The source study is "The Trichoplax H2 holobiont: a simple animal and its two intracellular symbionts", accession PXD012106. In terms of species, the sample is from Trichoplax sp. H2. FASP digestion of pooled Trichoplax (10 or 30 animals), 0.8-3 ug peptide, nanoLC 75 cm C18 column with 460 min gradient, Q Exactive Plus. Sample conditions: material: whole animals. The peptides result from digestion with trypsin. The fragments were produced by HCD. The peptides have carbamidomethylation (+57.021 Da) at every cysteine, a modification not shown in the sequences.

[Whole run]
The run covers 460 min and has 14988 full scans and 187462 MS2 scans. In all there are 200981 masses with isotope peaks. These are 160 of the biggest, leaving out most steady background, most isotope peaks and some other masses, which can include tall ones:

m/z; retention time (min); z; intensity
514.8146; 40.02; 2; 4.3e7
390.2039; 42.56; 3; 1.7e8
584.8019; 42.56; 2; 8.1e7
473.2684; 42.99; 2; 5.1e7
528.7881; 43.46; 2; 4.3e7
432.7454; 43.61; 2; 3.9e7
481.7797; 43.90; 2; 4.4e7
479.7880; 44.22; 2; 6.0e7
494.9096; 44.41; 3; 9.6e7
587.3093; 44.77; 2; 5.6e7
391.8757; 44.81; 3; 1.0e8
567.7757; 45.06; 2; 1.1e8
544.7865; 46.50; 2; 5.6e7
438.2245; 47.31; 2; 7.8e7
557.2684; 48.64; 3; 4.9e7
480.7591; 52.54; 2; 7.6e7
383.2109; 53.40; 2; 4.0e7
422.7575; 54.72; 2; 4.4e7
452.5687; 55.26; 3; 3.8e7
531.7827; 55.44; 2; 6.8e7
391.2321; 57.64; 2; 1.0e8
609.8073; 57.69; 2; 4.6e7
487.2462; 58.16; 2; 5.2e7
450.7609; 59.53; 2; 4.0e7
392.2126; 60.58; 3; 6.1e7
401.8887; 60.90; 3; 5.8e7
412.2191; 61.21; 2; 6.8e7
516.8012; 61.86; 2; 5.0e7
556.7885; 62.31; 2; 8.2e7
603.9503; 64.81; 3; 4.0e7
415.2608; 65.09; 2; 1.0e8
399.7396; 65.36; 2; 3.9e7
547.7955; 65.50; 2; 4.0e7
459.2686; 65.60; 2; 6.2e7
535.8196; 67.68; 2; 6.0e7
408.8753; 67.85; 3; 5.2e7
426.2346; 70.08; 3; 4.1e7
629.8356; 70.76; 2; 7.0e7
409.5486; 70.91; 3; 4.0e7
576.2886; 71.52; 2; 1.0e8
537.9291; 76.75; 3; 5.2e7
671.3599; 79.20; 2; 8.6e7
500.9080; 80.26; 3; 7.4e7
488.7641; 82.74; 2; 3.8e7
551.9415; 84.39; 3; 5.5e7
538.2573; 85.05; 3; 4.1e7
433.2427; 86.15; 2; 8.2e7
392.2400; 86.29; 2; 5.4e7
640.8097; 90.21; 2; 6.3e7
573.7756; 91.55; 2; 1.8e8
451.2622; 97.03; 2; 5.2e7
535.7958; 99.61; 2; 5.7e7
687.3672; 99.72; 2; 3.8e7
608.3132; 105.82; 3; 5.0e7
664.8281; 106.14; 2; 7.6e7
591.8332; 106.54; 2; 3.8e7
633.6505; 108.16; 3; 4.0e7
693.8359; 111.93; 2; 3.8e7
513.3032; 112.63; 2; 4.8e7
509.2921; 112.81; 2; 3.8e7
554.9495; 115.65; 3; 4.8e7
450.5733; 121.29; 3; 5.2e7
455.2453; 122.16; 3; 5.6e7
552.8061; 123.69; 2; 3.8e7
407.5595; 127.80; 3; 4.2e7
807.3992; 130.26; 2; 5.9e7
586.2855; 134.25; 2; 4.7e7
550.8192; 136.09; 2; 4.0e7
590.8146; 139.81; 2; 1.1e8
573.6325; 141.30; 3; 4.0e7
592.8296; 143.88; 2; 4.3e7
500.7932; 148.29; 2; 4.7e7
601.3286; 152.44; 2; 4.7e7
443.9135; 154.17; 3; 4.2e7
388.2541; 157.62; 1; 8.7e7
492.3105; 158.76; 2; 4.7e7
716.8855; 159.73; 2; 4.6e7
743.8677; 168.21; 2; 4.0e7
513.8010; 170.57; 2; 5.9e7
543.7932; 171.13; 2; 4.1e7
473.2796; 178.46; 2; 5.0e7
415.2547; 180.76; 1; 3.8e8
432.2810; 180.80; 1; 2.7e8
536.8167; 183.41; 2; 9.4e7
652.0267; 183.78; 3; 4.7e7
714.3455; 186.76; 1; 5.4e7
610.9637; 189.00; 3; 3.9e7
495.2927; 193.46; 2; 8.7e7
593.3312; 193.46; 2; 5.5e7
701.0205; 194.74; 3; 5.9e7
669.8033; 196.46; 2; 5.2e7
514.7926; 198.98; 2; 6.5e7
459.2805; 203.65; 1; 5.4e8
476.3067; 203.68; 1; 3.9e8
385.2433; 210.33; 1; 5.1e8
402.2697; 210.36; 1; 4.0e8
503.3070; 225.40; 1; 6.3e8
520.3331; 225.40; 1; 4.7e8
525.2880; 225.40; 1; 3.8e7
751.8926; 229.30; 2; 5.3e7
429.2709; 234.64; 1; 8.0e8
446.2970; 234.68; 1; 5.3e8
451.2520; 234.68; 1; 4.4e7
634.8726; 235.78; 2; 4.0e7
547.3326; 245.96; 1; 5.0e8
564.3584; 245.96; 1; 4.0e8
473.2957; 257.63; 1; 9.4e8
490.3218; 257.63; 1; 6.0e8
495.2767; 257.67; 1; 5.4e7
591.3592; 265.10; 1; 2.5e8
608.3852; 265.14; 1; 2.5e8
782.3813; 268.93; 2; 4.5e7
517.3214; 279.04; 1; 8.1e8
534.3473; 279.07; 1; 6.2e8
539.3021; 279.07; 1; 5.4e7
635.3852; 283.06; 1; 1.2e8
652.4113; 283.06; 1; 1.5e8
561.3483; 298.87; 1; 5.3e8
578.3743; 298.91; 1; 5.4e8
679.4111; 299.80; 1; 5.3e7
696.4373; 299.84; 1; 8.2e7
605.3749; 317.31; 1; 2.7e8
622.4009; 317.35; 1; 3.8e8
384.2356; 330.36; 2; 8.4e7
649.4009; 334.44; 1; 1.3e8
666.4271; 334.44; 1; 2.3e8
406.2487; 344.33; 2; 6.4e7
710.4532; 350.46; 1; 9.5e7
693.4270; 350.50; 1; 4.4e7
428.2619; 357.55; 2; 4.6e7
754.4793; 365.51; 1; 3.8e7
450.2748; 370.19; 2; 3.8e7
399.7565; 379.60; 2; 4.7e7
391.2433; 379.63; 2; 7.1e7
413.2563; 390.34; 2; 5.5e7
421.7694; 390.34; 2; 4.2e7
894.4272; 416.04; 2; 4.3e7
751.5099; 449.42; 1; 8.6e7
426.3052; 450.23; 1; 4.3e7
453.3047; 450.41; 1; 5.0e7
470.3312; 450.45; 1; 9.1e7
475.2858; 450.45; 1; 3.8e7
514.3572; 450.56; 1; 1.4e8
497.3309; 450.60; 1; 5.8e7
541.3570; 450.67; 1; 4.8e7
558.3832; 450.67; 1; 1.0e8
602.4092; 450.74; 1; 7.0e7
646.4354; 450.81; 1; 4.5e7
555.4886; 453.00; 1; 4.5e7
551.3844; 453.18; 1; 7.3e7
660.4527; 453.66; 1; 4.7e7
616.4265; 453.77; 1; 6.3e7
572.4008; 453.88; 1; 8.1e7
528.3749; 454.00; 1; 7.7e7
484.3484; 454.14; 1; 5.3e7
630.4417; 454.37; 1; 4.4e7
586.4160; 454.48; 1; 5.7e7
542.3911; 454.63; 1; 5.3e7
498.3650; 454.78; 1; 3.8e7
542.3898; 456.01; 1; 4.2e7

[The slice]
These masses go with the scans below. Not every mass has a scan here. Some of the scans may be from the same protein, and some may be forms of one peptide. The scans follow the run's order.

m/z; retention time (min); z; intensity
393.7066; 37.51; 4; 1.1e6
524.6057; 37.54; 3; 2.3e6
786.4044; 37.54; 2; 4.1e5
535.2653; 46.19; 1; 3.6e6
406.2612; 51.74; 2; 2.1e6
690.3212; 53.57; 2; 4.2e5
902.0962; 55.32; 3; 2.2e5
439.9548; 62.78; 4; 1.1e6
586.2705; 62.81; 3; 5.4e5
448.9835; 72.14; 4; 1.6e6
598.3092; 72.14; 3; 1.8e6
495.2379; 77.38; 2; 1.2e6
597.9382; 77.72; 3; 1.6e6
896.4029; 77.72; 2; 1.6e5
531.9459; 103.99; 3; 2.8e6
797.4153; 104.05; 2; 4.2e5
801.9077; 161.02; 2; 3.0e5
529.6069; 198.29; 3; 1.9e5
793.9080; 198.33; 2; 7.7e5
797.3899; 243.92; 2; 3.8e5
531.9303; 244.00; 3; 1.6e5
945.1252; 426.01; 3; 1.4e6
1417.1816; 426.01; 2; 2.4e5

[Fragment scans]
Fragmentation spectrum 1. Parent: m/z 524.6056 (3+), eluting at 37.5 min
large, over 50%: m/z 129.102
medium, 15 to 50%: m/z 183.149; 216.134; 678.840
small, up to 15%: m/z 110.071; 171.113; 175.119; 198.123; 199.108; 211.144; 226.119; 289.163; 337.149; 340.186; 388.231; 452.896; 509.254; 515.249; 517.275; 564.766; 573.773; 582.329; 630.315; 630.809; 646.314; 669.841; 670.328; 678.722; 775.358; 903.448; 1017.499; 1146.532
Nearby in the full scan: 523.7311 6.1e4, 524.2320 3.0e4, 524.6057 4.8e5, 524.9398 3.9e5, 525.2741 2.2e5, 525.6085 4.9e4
Top candidate: SKPIENKEEEVNR, high
Protein: RRM domain-containing protein (TRIADDRAFT_53556, B3RPI6, Trichoplax adhaerens)
Identified fragments: 175.119 -> y1; 183.149 -> int. PI-CO; 198.123 -> b2-H2O; 199.108 -> b2-NH3; 211.144 -> int. PI; 216.134 -> b2; 289.163 -> y2; 340.186 -> int. PIE; 388.231 -> y3; 452.896 -> y11 3+; 509.254 -> y8 2+; 517.275 -> y4; 564.766 -> y9-H2O 2+; 573.773 -> y9 2+; 582.329 -> int. PIENK; 630.315 -> y10 2+; 646.314 -> y5; 669.841 -> y11-H2O 2+; 670.328 -> y11-NH3 2+; 678.840 -> y11 2+; 775.358 -> y6; 903.448 -> y7; 1017.499 -> y8; 1146.532 -> y9

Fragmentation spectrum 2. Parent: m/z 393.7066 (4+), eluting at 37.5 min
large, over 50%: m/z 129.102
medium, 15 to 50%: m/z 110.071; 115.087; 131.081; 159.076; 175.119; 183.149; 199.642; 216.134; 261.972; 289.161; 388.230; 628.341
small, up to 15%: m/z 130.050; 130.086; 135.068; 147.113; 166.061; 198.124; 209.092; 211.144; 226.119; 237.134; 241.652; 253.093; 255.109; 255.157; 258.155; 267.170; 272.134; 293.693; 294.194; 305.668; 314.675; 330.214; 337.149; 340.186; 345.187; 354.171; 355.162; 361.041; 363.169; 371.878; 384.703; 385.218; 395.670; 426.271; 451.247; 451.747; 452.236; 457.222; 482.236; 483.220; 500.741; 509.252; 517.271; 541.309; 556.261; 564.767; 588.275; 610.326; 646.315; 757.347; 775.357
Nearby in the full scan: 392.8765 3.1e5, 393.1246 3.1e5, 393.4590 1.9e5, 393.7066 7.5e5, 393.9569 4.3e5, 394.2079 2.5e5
The same neutral mass as scan 1, at another charge and at about the same time. The peaks in common include scan 1's b2, y1, y2, y3, y4, y5, y6 and y8 2+.
Top candidate: SKPIENKEEEVNR, high
Protein: RRM domain-containing protein (TRIADDRAFT_53556, B3RPI6, Trichoplax adhaerens)
Identified fragments: 175.119 -> y1; 198.124 -> b2-H2O; 216.134 -> b2; 272.134 -> y2-NH3; 289.161 -> y2; 340.186 -> int. PIE; 388.230 -> y3; 426.271 -> b4; 500.741 -> y8-NH3 2+; 509.252 -> y8 2+; 517.271 -> y4; 564.767 -> y9-H2O 2+; 646.315 -> y5; 757.347 -> y6-H2O; 775.357 -> y6

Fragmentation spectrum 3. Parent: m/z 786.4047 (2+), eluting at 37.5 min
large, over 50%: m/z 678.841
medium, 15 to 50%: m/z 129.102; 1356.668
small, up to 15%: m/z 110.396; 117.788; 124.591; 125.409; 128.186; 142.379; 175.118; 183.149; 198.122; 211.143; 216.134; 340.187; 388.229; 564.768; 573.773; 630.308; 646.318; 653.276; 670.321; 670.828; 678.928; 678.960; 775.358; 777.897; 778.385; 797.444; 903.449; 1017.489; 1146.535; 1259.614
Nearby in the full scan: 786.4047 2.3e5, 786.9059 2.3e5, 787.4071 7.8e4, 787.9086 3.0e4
The same neutral mass as scan 1, in a different charge state and at about the same time. Recurring here: that scan's y5, y6, y7, y8, y9, y9 2+, y10 2+ and y11 2+.
Top candidate: SKPIENKEEEVNR, high
Protein: RRM domain-containing protein (TRIADDRAFT_53556, B3RPI6, Trichoplax adhaerens)
Identified fragments: 175.118 -> y1; 183.149 -> int. PI-CO; 198.122 -> b2-H2O; 211.143 -> int. PI; 216.134 -> b2; 340.187 -> int. PIE; 388.229 -> y3; 564.768 -> y9-H2O 2+; 573.773 -> y9 2+; 630.308 -> y10 2+; 646.318 -> y5; 670.321 -> y11-NH3 2+; 670.828 -> y11-NH3 2+ 13C; 678.841 -> y11 2+; 775.358 -> y6; 777.897 -> p-NH3 2+; 797.444 -> b7; 903.449 -> y7; 1017.489 -> y8; 1146.535 -> y9; 1259.614 -> y10; 1356.668 -> y11

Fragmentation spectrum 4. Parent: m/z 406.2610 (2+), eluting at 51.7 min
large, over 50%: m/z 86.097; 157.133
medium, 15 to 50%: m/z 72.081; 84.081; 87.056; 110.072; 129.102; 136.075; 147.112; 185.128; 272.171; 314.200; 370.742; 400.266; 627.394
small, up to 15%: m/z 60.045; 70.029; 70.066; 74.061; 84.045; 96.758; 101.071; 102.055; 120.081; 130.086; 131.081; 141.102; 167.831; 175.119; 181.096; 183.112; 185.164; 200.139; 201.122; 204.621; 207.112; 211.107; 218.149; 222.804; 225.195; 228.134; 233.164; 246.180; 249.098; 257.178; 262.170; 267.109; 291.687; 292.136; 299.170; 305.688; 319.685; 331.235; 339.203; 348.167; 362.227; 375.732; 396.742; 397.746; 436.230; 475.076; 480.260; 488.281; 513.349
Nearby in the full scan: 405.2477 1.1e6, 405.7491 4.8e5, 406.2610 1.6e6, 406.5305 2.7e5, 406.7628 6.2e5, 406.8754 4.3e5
Top candidate: ALNLKPR, high
Protein: RRM domain-containing protein (TRIADDRAFT_53556, B3RPI6, Trichoplax adhaerens)
Identified fragments: 70.066 -> imm. P; 84.081 -> imm. K-NH3; 86.097 -> imm. L/I; 87.056 -> imm. N; 157.133 -> a2; 175.119 -> y1; 185.128 -> b2; 200.139 -> int. LN-CO; 228.134 -> int. LN; 257.178 -> y4 2+; 272.171 -> y2; 299.170 -> b3; 305.688 -> y5-NH3 2+; 314.200 -> y5 2+; 362.227 -> y6-NH3 2+; 370.742 -> y6 2+; 397.746 -> p-NH3 2+; 400.266 -> y3; 513.349 -> y4; 627.394 -> y5

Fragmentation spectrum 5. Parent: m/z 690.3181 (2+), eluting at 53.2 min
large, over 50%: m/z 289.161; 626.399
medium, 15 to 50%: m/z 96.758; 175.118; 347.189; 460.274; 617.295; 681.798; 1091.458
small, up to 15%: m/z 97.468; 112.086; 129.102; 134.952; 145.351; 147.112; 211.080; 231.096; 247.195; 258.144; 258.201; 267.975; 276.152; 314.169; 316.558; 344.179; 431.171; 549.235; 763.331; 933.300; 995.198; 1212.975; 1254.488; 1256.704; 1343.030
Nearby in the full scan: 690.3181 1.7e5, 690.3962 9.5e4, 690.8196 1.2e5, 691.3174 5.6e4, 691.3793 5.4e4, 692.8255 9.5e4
Top candidate: RNYDVDNVDGGR, medium
Protein: RRM domain-containing protein (TRIADDRAFT_53556, B3RPI6, Trichoplax adhaerens), if the peptide is right
Identified fragments: 112.086 -> imm. R-NH3; 175.118 -> y1; 289.161 -> y3; 549.235 -> b4; 617.295 -> y6; 681.798 -> p-NH3 2+; 763.331 -> b6; 1091.458 -> b9

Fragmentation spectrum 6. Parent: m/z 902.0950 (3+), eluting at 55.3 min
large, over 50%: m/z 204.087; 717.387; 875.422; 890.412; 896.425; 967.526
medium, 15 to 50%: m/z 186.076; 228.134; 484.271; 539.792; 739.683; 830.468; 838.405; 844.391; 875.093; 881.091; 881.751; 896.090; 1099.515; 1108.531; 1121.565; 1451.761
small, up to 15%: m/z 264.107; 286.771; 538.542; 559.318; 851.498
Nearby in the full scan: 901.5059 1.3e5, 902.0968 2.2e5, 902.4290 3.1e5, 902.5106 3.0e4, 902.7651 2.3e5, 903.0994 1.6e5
Top candidate: unidentified

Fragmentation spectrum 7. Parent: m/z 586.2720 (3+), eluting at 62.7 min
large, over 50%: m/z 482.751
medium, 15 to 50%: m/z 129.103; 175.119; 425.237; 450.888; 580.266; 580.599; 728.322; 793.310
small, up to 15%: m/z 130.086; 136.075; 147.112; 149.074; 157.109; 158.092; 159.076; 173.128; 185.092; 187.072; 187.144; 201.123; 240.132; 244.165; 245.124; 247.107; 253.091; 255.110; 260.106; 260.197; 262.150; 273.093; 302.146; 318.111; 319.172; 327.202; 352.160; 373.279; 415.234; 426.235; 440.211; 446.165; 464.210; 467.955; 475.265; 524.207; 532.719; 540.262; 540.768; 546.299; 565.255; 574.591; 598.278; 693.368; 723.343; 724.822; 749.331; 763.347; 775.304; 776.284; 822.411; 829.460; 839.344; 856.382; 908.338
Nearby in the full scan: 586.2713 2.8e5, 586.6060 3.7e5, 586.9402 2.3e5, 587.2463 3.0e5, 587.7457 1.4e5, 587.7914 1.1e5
Top candidate: QYDRDDDRFAGVGSR, high
Protein: RRM domain-containing protein (TRIADDRAFT_53556, B3RPI6, Trichoplax adhaerens)
Identified fragments: 136.075 -> imm. Y; 157.109 -> y1-H2O; 158.092 -> y1-NH3; 175.119 -> y1; 245.124 -> y2-NH3; 262.150 -> y2; 302.146 -> y3-NH3; 319.172 -> y3; 425.237 -> y8 2+; 450.888 -> y12 3+; 475.265 -> y5; 482.751 -> y9 2+; 524.207 -> b8-NH3 2+; 532.719 -> b8 2+; 540.262 -> y10 2+; 546.299 -> y6; 580.266 -> p-H2O 3+; 580.599 -> p-NH3 3+; 693.368 -> y7; 724.822 -> y13-NH3 2+; 775.304 -> b6-H2O; 776.284 -> b6-NH3; 793.310 -> b6; 908.338 -> b7
Apparently also in the isolation window: DAMQYTSDSR, charge 2, m/z 587.25; its peaks: 187.072 -> b2; 318.111 -> b3; 464.210 -> y4; 565.255 -> y5; 728.322 -> y6; 856.382 -> y7

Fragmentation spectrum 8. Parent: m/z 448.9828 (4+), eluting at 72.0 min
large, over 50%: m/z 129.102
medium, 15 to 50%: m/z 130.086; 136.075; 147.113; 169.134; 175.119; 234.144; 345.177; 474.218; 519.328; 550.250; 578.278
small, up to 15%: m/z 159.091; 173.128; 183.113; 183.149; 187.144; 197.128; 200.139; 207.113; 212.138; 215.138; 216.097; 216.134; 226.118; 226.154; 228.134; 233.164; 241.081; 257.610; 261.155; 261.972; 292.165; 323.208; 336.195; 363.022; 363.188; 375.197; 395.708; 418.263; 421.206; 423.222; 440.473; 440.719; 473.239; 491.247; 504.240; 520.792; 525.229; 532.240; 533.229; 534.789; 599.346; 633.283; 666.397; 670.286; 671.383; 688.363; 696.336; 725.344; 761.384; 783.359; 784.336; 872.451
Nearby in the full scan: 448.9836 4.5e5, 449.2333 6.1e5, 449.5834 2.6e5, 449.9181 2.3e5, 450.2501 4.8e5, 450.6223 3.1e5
Top candidate: KYEEPPKPVFSQESK, high
Protein: RRM domain-containing protein (TRIADDRAFT_53556, B3RPI6, Trichoplax adhaerens)
Identified fragments: 129.102 -> y1-H2O; 130.086 -> y1-NH3; 136.075 -> imm. Y; 147.113 -> y1; 216.134 -> y2-H2O; 234.144 -> y2; 292.165 -> b2; 323.208 -> int. PPK; 345.177 -> y3-H2O; 363.188 -> y3; 421.206 -> b3; 473.239 -> y4-H2O; 474.218 -> y4-NH3; 491.247 -> y4; 519.328 -> int. PPKPV; 532.240 -> b4-H2O; 534.789 -> b9 2+; 550.250 -> b4; 578.278 -> y5; 666.397 -> int. PPKPVF; 725.344 -> y6; 872.451 -> b7

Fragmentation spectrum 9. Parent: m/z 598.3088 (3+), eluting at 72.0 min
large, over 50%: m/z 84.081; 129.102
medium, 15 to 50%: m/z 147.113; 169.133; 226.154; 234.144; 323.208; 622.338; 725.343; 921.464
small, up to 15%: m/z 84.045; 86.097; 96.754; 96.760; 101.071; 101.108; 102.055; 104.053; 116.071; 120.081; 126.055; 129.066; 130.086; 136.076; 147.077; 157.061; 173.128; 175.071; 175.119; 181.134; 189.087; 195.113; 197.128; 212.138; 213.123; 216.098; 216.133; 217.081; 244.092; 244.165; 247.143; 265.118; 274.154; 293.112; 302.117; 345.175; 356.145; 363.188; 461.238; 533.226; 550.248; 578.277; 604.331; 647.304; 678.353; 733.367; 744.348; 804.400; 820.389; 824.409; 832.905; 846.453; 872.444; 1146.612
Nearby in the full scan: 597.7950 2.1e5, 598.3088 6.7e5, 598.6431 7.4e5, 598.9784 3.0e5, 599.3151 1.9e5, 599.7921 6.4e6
Same neutral mass as scan 8, at another charge and at about the same time. The peaks in common include scan 8's b4, b7, y1, y2, y3, y5 and y6.
Top candidate: KYEEPPKPVFSQESK, high
Protein: RRM domain-containing protein (TRIADDRAFT_53556, B3RPI6, Trichoplax adhaerens)
Identified fragments: 84.045 -> imm. E-H2O; 84.081 -> imm. K-NH3; 101.071 -> imm. Q; 101.108 -> a1; 102.055 -> imm. E; 120.081 -> imm. F; 129.102 -> y1-H2O; 130.086 -> y1-NH3; 136.076 -> imm. Y; 147.113 -> y1; 216.133 -> y2-H2O; 234.144 -> y2; 274.154 -> b2-H2O; 323.208 -> int. PPK; 345.175 -> y3-H2O; 356.145 -> int. EEP; 363.188 -> y3; 461.238 -> y8 2+; 533.226 -> b4-NH3; 550.248 -> b4; 578.277 -> y5; 622.338 -> y11 2+; 647.304 -> b5; 678.353 -> y12-NH3 2+; 725.343 -> y6; 744.348 -> b6; 824.409 -> y7; 832.905 -> y14 2+; 872.444 -> b7; 921.464 -> y8; 1146.612 -> y10

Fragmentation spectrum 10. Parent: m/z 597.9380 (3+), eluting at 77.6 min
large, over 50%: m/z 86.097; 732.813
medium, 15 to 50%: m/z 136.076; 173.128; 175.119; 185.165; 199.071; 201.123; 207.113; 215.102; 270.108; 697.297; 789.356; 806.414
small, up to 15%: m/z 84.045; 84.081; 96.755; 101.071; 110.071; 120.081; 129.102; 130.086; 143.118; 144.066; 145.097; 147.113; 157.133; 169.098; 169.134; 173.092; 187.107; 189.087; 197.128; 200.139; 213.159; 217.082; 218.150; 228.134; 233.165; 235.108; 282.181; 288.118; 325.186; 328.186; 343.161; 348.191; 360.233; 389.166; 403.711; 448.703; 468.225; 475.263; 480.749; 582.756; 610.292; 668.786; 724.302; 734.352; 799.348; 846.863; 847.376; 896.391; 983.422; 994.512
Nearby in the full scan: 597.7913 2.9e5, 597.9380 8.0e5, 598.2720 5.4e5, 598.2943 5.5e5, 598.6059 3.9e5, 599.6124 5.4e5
Top candidate: VDIAGGDNDRNNFNDR, high
Protein: RRM domain-containing protein (TRIADDRAFT_53556, B3RPI6, Trichoplax adhaerens)
Identified fragments: 86.097 -> imm. L/I; 120.081 -> imm. F; 175.119 -> y1; 187.107 -> a2; 215.102 -> b2; 328.186 -> b3; 468.225 -> y7 2+; 582.756 -> y9 2+; 668.786 -> y11 2+; 697.297 -> y12 2+; 724.302 -> y13-NH3 2+; 732.813 -> y13 2+; 789.356 -> y14 2+; 846.863 -> y15 2+

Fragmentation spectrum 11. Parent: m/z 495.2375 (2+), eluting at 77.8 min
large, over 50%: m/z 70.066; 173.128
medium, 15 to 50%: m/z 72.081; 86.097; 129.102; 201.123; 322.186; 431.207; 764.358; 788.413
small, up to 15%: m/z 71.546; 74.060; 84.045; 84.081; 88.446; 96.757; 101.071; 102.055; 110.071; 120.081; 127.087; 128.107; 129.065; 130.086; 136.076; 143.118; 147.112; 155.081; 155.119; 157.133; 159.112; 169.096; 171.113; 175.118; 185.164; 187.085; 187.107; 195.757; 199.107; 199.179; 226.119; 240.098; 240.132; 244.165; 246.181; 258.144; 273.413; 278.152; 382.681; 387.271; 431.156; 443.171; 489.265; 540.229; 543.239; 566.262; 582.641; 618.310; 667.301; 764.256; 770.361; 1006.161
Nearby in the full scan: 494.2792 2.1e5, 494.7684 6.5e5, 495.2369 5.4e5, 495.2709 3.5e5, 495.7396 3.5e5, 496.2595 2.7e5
Top candidate: AGPPTEDFR, high
Protein: RRM domain-containing protein (TRIADDRAFT_53556, B3RPI6, Trichoplax adhaerens)
Identified fragments: 70.066 -> imm. P; 74.060 -> imm. T; 84.045 -> imm. E-H2O; 101.071 -> a2; 102.055 -> imm. E; 120.081 -> imm. F; 129.065 -> b2; 175.118 -> y1; 226.119 -> b3; 322.186 -> y2; 382.681 -> y6 2+; 431.207 -> y7 2+; 540.229 -> int. PPTED; 667.301 -> y5; 764.358 -> y6

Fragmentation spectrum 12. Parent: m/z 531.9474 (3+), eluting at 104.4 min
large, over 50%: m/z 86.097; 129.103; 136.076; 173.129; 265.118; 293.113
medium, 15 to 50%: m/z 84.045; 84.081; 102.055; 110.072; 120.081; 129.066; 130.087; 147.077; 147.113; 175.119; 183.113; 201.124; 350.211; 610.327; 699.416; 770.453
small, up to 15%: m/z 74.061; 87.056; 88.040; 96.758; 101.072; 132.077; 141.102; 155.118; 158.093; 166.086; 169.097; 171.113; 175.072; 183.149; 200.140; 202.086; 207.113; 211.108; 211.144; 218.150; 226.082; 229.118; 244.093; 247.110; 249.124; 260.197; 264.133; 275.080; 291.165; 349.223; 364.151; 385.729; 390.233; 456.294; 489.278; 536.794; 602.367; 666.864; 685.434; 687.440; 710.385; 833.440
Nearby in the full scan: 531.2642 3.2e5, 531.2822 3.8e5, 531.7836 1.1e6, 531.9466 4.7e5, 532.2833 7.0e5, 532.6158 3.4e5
Top candidate: SSSIFGSARPVDTAAK, fairly high
Protein: RRM domain-containing protein (TRIADDRAFT_53556, B3RPI6, Trichoplax adhaerens)
Identified fragments: 74.061 -> y1 2+; 84.081 -> imm. K-NH3; 86.097 -> imm. L/I; 88.040 -> imm. D; 120.081 -> imm. F; 129.103 -> y1-H2O; 130.087 -> y1-NH3; 147.077 -> a2; 147.113 -> y1; 175.072 -> b2; 200.140 -> y2-H2O; 201.124 -> y2-NH3; 218.150 -> y2; 244.093 -> b3-H2O; 390.233 -> y4; 536.794 -> y11 2+; 610.327 -> y12 2+; 666.864 -> y13 2+; 710.385 -> y14 2+

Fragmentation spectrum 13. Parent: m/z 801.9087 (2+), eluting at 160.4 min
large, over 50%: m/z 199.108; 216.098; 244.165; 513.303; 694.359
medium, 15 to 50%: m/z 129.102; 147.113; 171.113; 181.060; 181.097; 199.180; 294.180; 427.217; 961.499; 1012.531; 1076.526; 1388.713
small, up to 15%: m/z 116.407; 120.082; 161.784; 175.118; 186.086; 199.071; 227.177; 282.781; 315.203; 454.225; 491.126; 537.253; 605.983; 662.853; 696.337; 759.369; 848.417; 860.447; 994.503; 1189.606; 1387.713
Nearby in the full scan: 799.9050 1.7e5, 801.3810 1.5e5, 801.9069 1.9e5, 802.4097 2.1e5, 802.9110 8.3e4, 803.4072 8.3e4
Top candidate: SQPTIDTSM(ox)LPTAPK, high
Protein: RRM domain-containing protein (TRIADDRAFT_53556, B3RPI6, Trichoplax adhaerens)
Identified fragments: 129.102 -> y1-H2O; 147.113 -> y1; 171.113 -> int. PT-CO; 181.097 -> int. PT-H2O; 199.071 -> b2-NH3; 199.108 -> int. PT; 216.098 -> b2; 244.165 -> y2; 315.203 -> y3; 427.217 -> int. PTID; 513.303 -> y5; 694.359 -> y13 2+; 860.447 -> y8; 961.499 -> y9; 1012.531 -> y10-CH4SO; 1076.526 -> y10; 1189.606 -> y11; 1387.713 -> y13

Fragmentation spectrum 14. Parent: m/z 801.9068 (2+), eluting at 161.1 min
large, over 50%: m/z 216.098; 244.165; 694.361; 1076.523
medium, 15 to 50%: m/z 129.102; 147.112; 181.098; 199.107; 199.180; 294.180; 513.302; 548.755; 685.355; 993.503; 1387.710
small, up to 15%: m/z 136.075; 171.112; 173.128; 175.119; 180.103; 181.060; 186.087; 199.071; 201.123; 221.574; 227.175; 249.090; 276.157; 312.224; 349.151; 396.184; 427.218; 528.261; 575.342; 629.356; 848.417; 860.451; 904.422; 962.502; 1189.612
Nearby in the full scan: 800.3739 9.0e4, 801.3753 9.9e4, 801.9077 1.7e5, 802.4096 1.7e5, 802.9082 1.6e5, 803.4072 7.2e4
The same precursor as scan 13. The peaks in common include that scan's y1, y2, y5, y8, y10, y11, y13 and y13 2+.
Top candidate: SQPTIDTSM(ox)LPTAPK, high
Protein: RRM domain-containing protein (TRIADDRAFT_53556, B3RPI6, Trichoplax adhaerens)
Identified fragments: 129.102 -> y1-H2O; 147.112 -> y1; 171.112 -> int. PT-CO; 181.098 -> int. PT-H2O; 199.071 -> b2-NH3; 199.107 -> int. PT; 216.098 -> b2; 244.165 -> y2; 396.184 -> b4-H2O; 427.218 -> int. PTID; 513.302 -> y5; 685.355 -> y13-H2O 2+; 694.361 -> y13 2+; 860.451 -> y8; 1076.523 -> y10; 1189.612 -> y11; 1387.710 -> y13

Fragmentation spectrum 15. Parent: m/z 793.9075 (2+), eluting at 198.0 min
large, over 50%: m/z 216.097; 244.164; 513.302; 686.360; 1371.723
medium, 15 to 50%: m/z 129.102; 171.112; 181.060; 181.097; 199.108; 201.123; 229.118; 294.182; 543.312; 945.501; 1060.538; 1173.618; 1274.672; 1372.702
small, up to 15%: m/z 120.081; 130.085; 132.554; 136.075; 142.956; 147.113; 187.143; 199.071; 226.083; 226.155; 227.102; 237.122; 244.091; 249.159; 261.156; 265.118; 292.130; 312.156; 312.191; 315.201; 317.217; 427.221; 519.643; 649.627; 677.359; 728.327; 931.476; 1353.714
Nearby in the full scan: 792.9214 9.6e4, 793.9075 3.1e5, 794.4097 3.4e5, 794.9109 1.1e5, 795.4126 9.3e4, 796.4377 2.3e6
Compared with scan 14, the neutral mass is about 16.00 Da lighter. The peaks in common include that scan's b2, y1, y2 and y5. Moved by the same mass, divided by the ion's charge: scan 14's y10 to 1060.538, y11 to 1173.618, y13 to 1371.723, y13 2+ to 686.360.
Top candidate: SQPTIDTSMLPTAPK, high
Protein: RRM domain-containing protein (TRIADDRAFT_53556, B3RPI6, Trichoplax adhaerens)
Identified fragments: 129.102 -> y1-H2O; 130.085 -> y1-NH3; 147.113 -> y1; 171.112 -> int. PT-CO; 181.097 -> int. PT-H2O; 199.071 -> b2-NH3; 199.108 -> int. PT; 201.123 -> int. ID-CO; 216.097 -> b2; 226.155 -> y2-H2O; 229.118 -> int. ID; 244.164 -> y2; 294.182 -> int. PTI-H2O; 312.191 -> int. PTI; 315.201 -> y3; 513.302 -> y5; 677.359 -> y13-H2O 2+; 686.360 -> y13 2+; 945.501 -> y9; 1060.538 -> y10; 1173.618 -> y11; 1274.672 -> y12; 1353.714 -> y13-H2O; 1371.723 -> y13

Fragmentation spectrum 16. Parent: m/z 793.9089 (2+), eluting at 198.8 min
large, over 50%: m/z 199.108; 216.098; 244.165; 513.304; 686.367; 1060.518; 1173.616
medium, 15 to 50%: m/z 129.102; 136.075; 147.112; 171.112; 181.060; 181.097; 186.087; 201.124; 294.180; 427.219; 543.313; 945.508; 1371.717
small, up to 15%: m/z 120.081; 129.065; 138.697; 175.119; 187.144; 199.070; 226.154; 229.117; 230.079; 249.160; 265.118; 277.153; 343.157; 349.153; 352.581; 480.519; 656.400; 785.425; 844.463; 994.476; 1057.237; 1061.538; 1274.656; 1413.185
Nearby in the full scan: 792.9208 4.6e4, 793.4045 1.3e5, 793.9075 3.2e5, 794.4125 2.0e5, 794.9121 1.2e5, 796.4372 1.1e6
The same precursor as scan 15. The peaks in common include that scan's y1, y2, y5, y9, y11, y12, y13 and y13 2+.
Top candidate: SQPTIDTSMLPTAPK, high
Protein: RRM domain-containing protein (TRIADDRAFT_53556, B3RPI6, Trichoplax adhaerens)
Identified fragments: 129.102 -> y1-H2O; 147.112 -> y1; 171.112 -> int. PT-CO; 181.097 -> int. PT-H2O; 199.070 -> b2-NH3; 199.108 -> int. PT; 201.124 -> int. ID-CO; 216.098 -> b2; 226.154 -> y2-H2O; 229.117 -> int. ID; 244.165 -> y2; 427.219 -> int. PTID; 513.304 -> y5; 686.367 -> y13 2+; 844.463 -> y8; 945.508 -> y9; 1173.616 -> y11; 1274.656 -> y12; 1371.717 -> y13

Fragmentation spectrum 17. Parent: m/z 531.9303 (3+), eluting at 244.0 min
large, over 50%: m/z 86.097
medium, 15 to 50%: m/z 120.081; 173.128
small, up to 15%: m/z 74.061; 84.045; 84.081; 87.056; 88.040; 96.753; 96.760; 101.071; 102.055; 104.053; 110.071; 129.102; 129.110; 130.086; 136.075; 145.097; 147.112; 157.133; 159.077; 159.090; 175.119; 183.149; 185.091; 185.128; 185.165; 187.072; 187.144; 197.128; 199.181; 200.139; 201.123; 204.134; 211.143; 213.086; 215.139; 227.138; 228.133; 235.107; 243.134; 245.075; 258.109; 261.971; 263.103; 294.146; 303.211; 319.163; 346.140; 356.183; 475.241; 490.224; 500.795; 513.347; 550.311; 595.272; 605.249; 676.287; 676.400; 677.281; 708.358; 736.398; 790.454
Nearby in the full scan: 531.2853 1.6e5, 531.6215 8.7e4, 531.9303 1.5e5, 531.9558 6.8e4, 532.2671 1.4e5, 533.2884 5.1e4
Top candidate: TVNLTEFLADGNDGK, high
Protein: RRM domain-containing protein (TRIADDRAFT_53556, B3RPI6, Trichoplax adhaerens)
Identified fragments: 74.061 -> y1 2+; 84.045 -> imm. E-H2O; 84.081 -> imm. K-NH3; 86.097 -> imm. L/I; 87.056 -> imm. N; 88.040 -> imm. D; 102.055 -> imm. E; 120.081 -> imm. F; 129.102 -> y1-H2O; 130.086 -> y1-NH3; 147.112 -> y1; 157.133 -> int. LA-CO; 159.077 -> int. AD-CO; 173.128 -> a2; 185.128 -> int. LA; 187.072 -> int. AD; 187.144 -> int. LT-CO; 197.128 -> int. LT-H2O; 200.139 -> int. NL-CO; 201.123 -> b2; 204.134 -> y2; 215.139 -> int. LT; 228.133 -> int. NL; 319.163 -> y3; 490.224 -> y5; 605.249 -> y6; 676.287 -> y7

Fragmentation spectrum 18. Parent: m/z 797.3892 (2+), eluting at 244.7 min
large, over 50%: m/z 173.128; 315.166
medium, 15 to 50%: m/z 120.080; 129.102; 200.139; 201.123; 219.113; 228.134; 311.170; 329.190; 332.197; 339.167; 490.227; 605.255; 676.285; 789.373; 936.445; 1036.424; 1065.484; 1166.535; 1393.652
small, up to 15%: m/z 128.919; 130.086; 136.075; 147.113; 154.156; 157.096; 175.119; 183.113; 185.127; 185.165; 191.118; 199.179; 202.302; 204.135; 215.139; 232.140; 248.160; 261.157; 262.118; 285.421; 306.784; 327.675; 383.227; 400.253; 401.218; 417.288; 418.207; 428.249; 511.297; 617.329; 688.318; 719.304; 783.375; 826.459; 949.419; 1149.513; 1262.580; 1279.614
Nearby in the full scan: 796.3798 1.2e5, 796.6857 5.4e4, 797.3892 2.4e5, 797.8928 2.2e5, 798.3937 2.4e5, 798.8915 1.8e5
The same neutral mass as scan 17, in a different charge state. Recurring here: that scan's b2, y1, y2, y5, y6 and y7.
Top candidate: TVNLTEFLADGNDGK, high
Protein: RRM domain-containing protein (TRIADDRAFT_53556, B3RPI6, Trichoplax adhaerens)
Identified fragments: 120.080 -> imm. F; 129.102 -> y1-H2O; 130.086 -> y1-NH3; 147.113 -> y1; 173.128 -> a2; 183.113 -> b2-H2O; 185.127 -> int. LA; 200.139 -> int. NL-CO; 201.123 -> b2; 204.135 -> y2; 215.139 -> int. LT; 228.134 -> int. NL; 315.166 -> b3; 332.197 -> int. FLA; 400.253 -> a4; 428.249 -> b4; 490.227 -> y5; 605.255 -> y6; 676.285 -> y7; 688.318 -> y13-H2O 2+; 789.373 -> y8; 936.445 -> y9; 1065.484 -> y10; 1149.513 -> y11-NH3; 1166.535 -> y11; 1262.580 -> y12-NH3; 1279.614 -> y12; 1393.652 -> y13

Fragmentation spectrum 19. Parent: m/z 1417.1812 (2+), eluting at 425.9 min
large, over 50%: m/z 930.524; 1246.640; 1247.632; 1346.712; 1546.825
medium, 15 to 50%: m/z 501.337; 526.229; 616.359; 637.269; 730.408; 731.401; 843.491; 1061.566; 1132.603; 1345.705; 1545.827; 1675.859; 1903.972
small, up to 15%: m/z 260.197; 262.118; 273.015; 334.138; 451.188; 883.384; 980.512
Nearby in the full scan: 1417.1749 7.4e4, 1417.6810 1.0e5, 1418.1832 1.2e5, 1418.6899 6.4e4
Top candidate: GFGYTEFEDLESLVNAMSLNDQLLK, high
Protein: RRM domain-containing protein (TRIADDRAFT_53556, B3RPI6, Trichoplax adhaerens)
Identified fragments: 260.197 -> y2; 262.118 -> b3; 501.337 -> y4; 526.229 -> b5; 616.359 -> y5; 637.269 -> b6-H2O; 730.408 -> y6; 843.491 -> y7; 930.524 -> y8; 1061.566 -> y9; 1132.603 -> y10; 1246.640 -> y11; 1247.632 -> y11 13C; 1345.705 -> y12; 1346.712 -> y12 13C; 1545.827 -> y14

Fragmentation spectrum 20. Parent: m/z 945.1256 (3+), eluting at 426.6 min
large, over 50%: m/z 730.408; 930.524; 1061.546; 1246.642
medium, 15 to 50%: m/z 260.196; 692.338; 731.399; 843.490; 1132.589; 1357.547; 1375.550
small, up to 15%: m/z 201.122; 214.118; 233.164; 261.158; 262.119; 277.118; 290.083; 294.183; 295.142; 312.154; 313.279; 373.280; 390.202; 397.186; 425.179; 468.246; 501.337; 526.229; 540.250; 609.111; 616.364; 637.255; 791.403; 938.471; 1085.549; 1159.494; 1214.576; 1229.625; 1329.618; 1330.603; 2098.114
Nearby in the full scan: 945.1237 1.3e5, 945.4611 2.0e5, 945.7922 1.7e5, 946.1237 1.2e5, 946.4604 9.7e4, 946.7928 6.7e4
Same neutral mass as scan 19, in a different charge state. Shared peaks include that scan's y2, y4, y5, y6, y7, y8, y10 and y11.
Top candidate: GFGYTEFEDLESLVNAMSLNDQLLK, high
Protein: RRM domain-containing protein (TRIADDRAFT_53556, B3RPI6, Trichoplax adhaerens)
Identified fragments: 201.122 -> int. SL; 214.118 -> int. VN; 260.196 -> y2; 262.119 -> b3; 277.118 -> int. EF; 373.280 -> y3; 397.186 -> a4; 425.179 -> b4; 501.337 -> y4; 526.229 -> b5; 616.364 -> y5; 637.255 -> b6-H2O; 730.408 -> y6; 843.490 -> y7; 930.524 -> y8; 1132.589 -> y10; 1159.494 -> b10; 1229.625 -> y11-NH3; 1246.642 -> y11; 1357.547 -> b12-H2O

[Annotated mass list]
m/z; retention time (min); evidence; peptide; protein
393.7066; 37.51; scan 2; SKPIENKEEEVNR; RRM domain-containing protein (B3RPI6)
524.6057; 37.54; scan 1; SKPIENKEEEVNR; RRM domain-containing protein (B3RPI6)
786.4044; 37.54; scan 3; SKPIENKEEEVNR; RRM domain-containing protein (B3RPI6)
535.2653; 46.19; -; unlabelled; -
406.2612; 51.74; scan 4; ALNLKPR; RRM domain-containing protein (B3RPI6)
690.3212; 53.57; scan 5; RNYDVDNVDGGR (uncertain); RRM domain-containing protein (B3RPI6), if the peptide is right
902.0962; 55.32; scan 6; unlabelled; -
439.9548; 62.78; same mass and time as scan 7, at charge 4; QYDRDDDRFAGVGSR; RRM domain-containing protein (B3RPI6)
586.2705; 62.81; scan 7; QYDRDDDRFAGVGSR; RRM domain-containing protein (B3RPI6)
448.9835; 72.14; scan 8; KYEEPPKPVFSQESK; RRM domain-containing protein (B3RPI6)
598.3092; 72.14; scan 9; KYEEPPKPVFSQESK; RRM domain-containing protein (B3RPI6)
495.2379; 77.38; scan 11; AGPPTEDFR; RRM domain-containing protein (B3RPI6)
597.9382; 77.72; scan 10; VDIAGGDNDRNNFNDR; RRM domain-containing protein (B3RPI6)
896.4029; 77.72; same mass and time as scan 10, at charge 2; VDIAGGDNDRNNFNDR; RRM domain-containing protein (B3RPI6)
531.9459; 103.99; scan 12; SSSIFGSARPVDTAAK; RRM domain-containing protein (B3RPI6)
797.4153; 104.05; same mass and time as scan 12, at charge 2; SSSIFGSARPVDTAAK; RRM domain-containing protein (B3RPI6)
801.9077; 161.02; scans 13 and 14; SQPTIDTSM(ox)LPTAPK; RRM domain-containing protein (B3RPI6)
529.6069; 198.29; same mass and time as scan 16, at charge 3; SQPTIDTSMLPTAPK; RRM domain-containing protein (B3RPI6)
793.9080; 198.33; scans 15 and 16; SQPTIDTSMLPTAPK; RRM domain-containing protein (B3RPI6)
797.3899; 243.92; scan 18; TVNLTEFLADGNDGK; RRM domain-containing protein (B3RPI6)
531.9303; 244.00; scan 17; TVNLTEFLADGNDGK; RRM domain-containing protein (B3RPI6)
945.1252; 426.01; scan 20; GFGYTEFEDLESLVNAMSLNDQLLK; RRM domain-containing protein (B3RPI6)
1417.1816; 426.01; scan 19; GFGYTEFEDLESLVNAMSLNDQLLK; RRM domain-containing protein (B3RPI6)

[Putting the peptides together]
- Scans 1, 2, 3, 4, 7, 8, 9, 10, 11, 12, 13, 14, 15, 16, 17, 18, 19 and 20: 10 peptides of RRM domain-containing protein (TRIADDRAFT_53556, B3RPI6, Trichoplax adhaerens). These scans cover residues 18-32, 59-73, 133-157, 163-178, 203-211, 216-230, 353-388 and 474-488 of its 506 residues. Scan 5 may belong here too.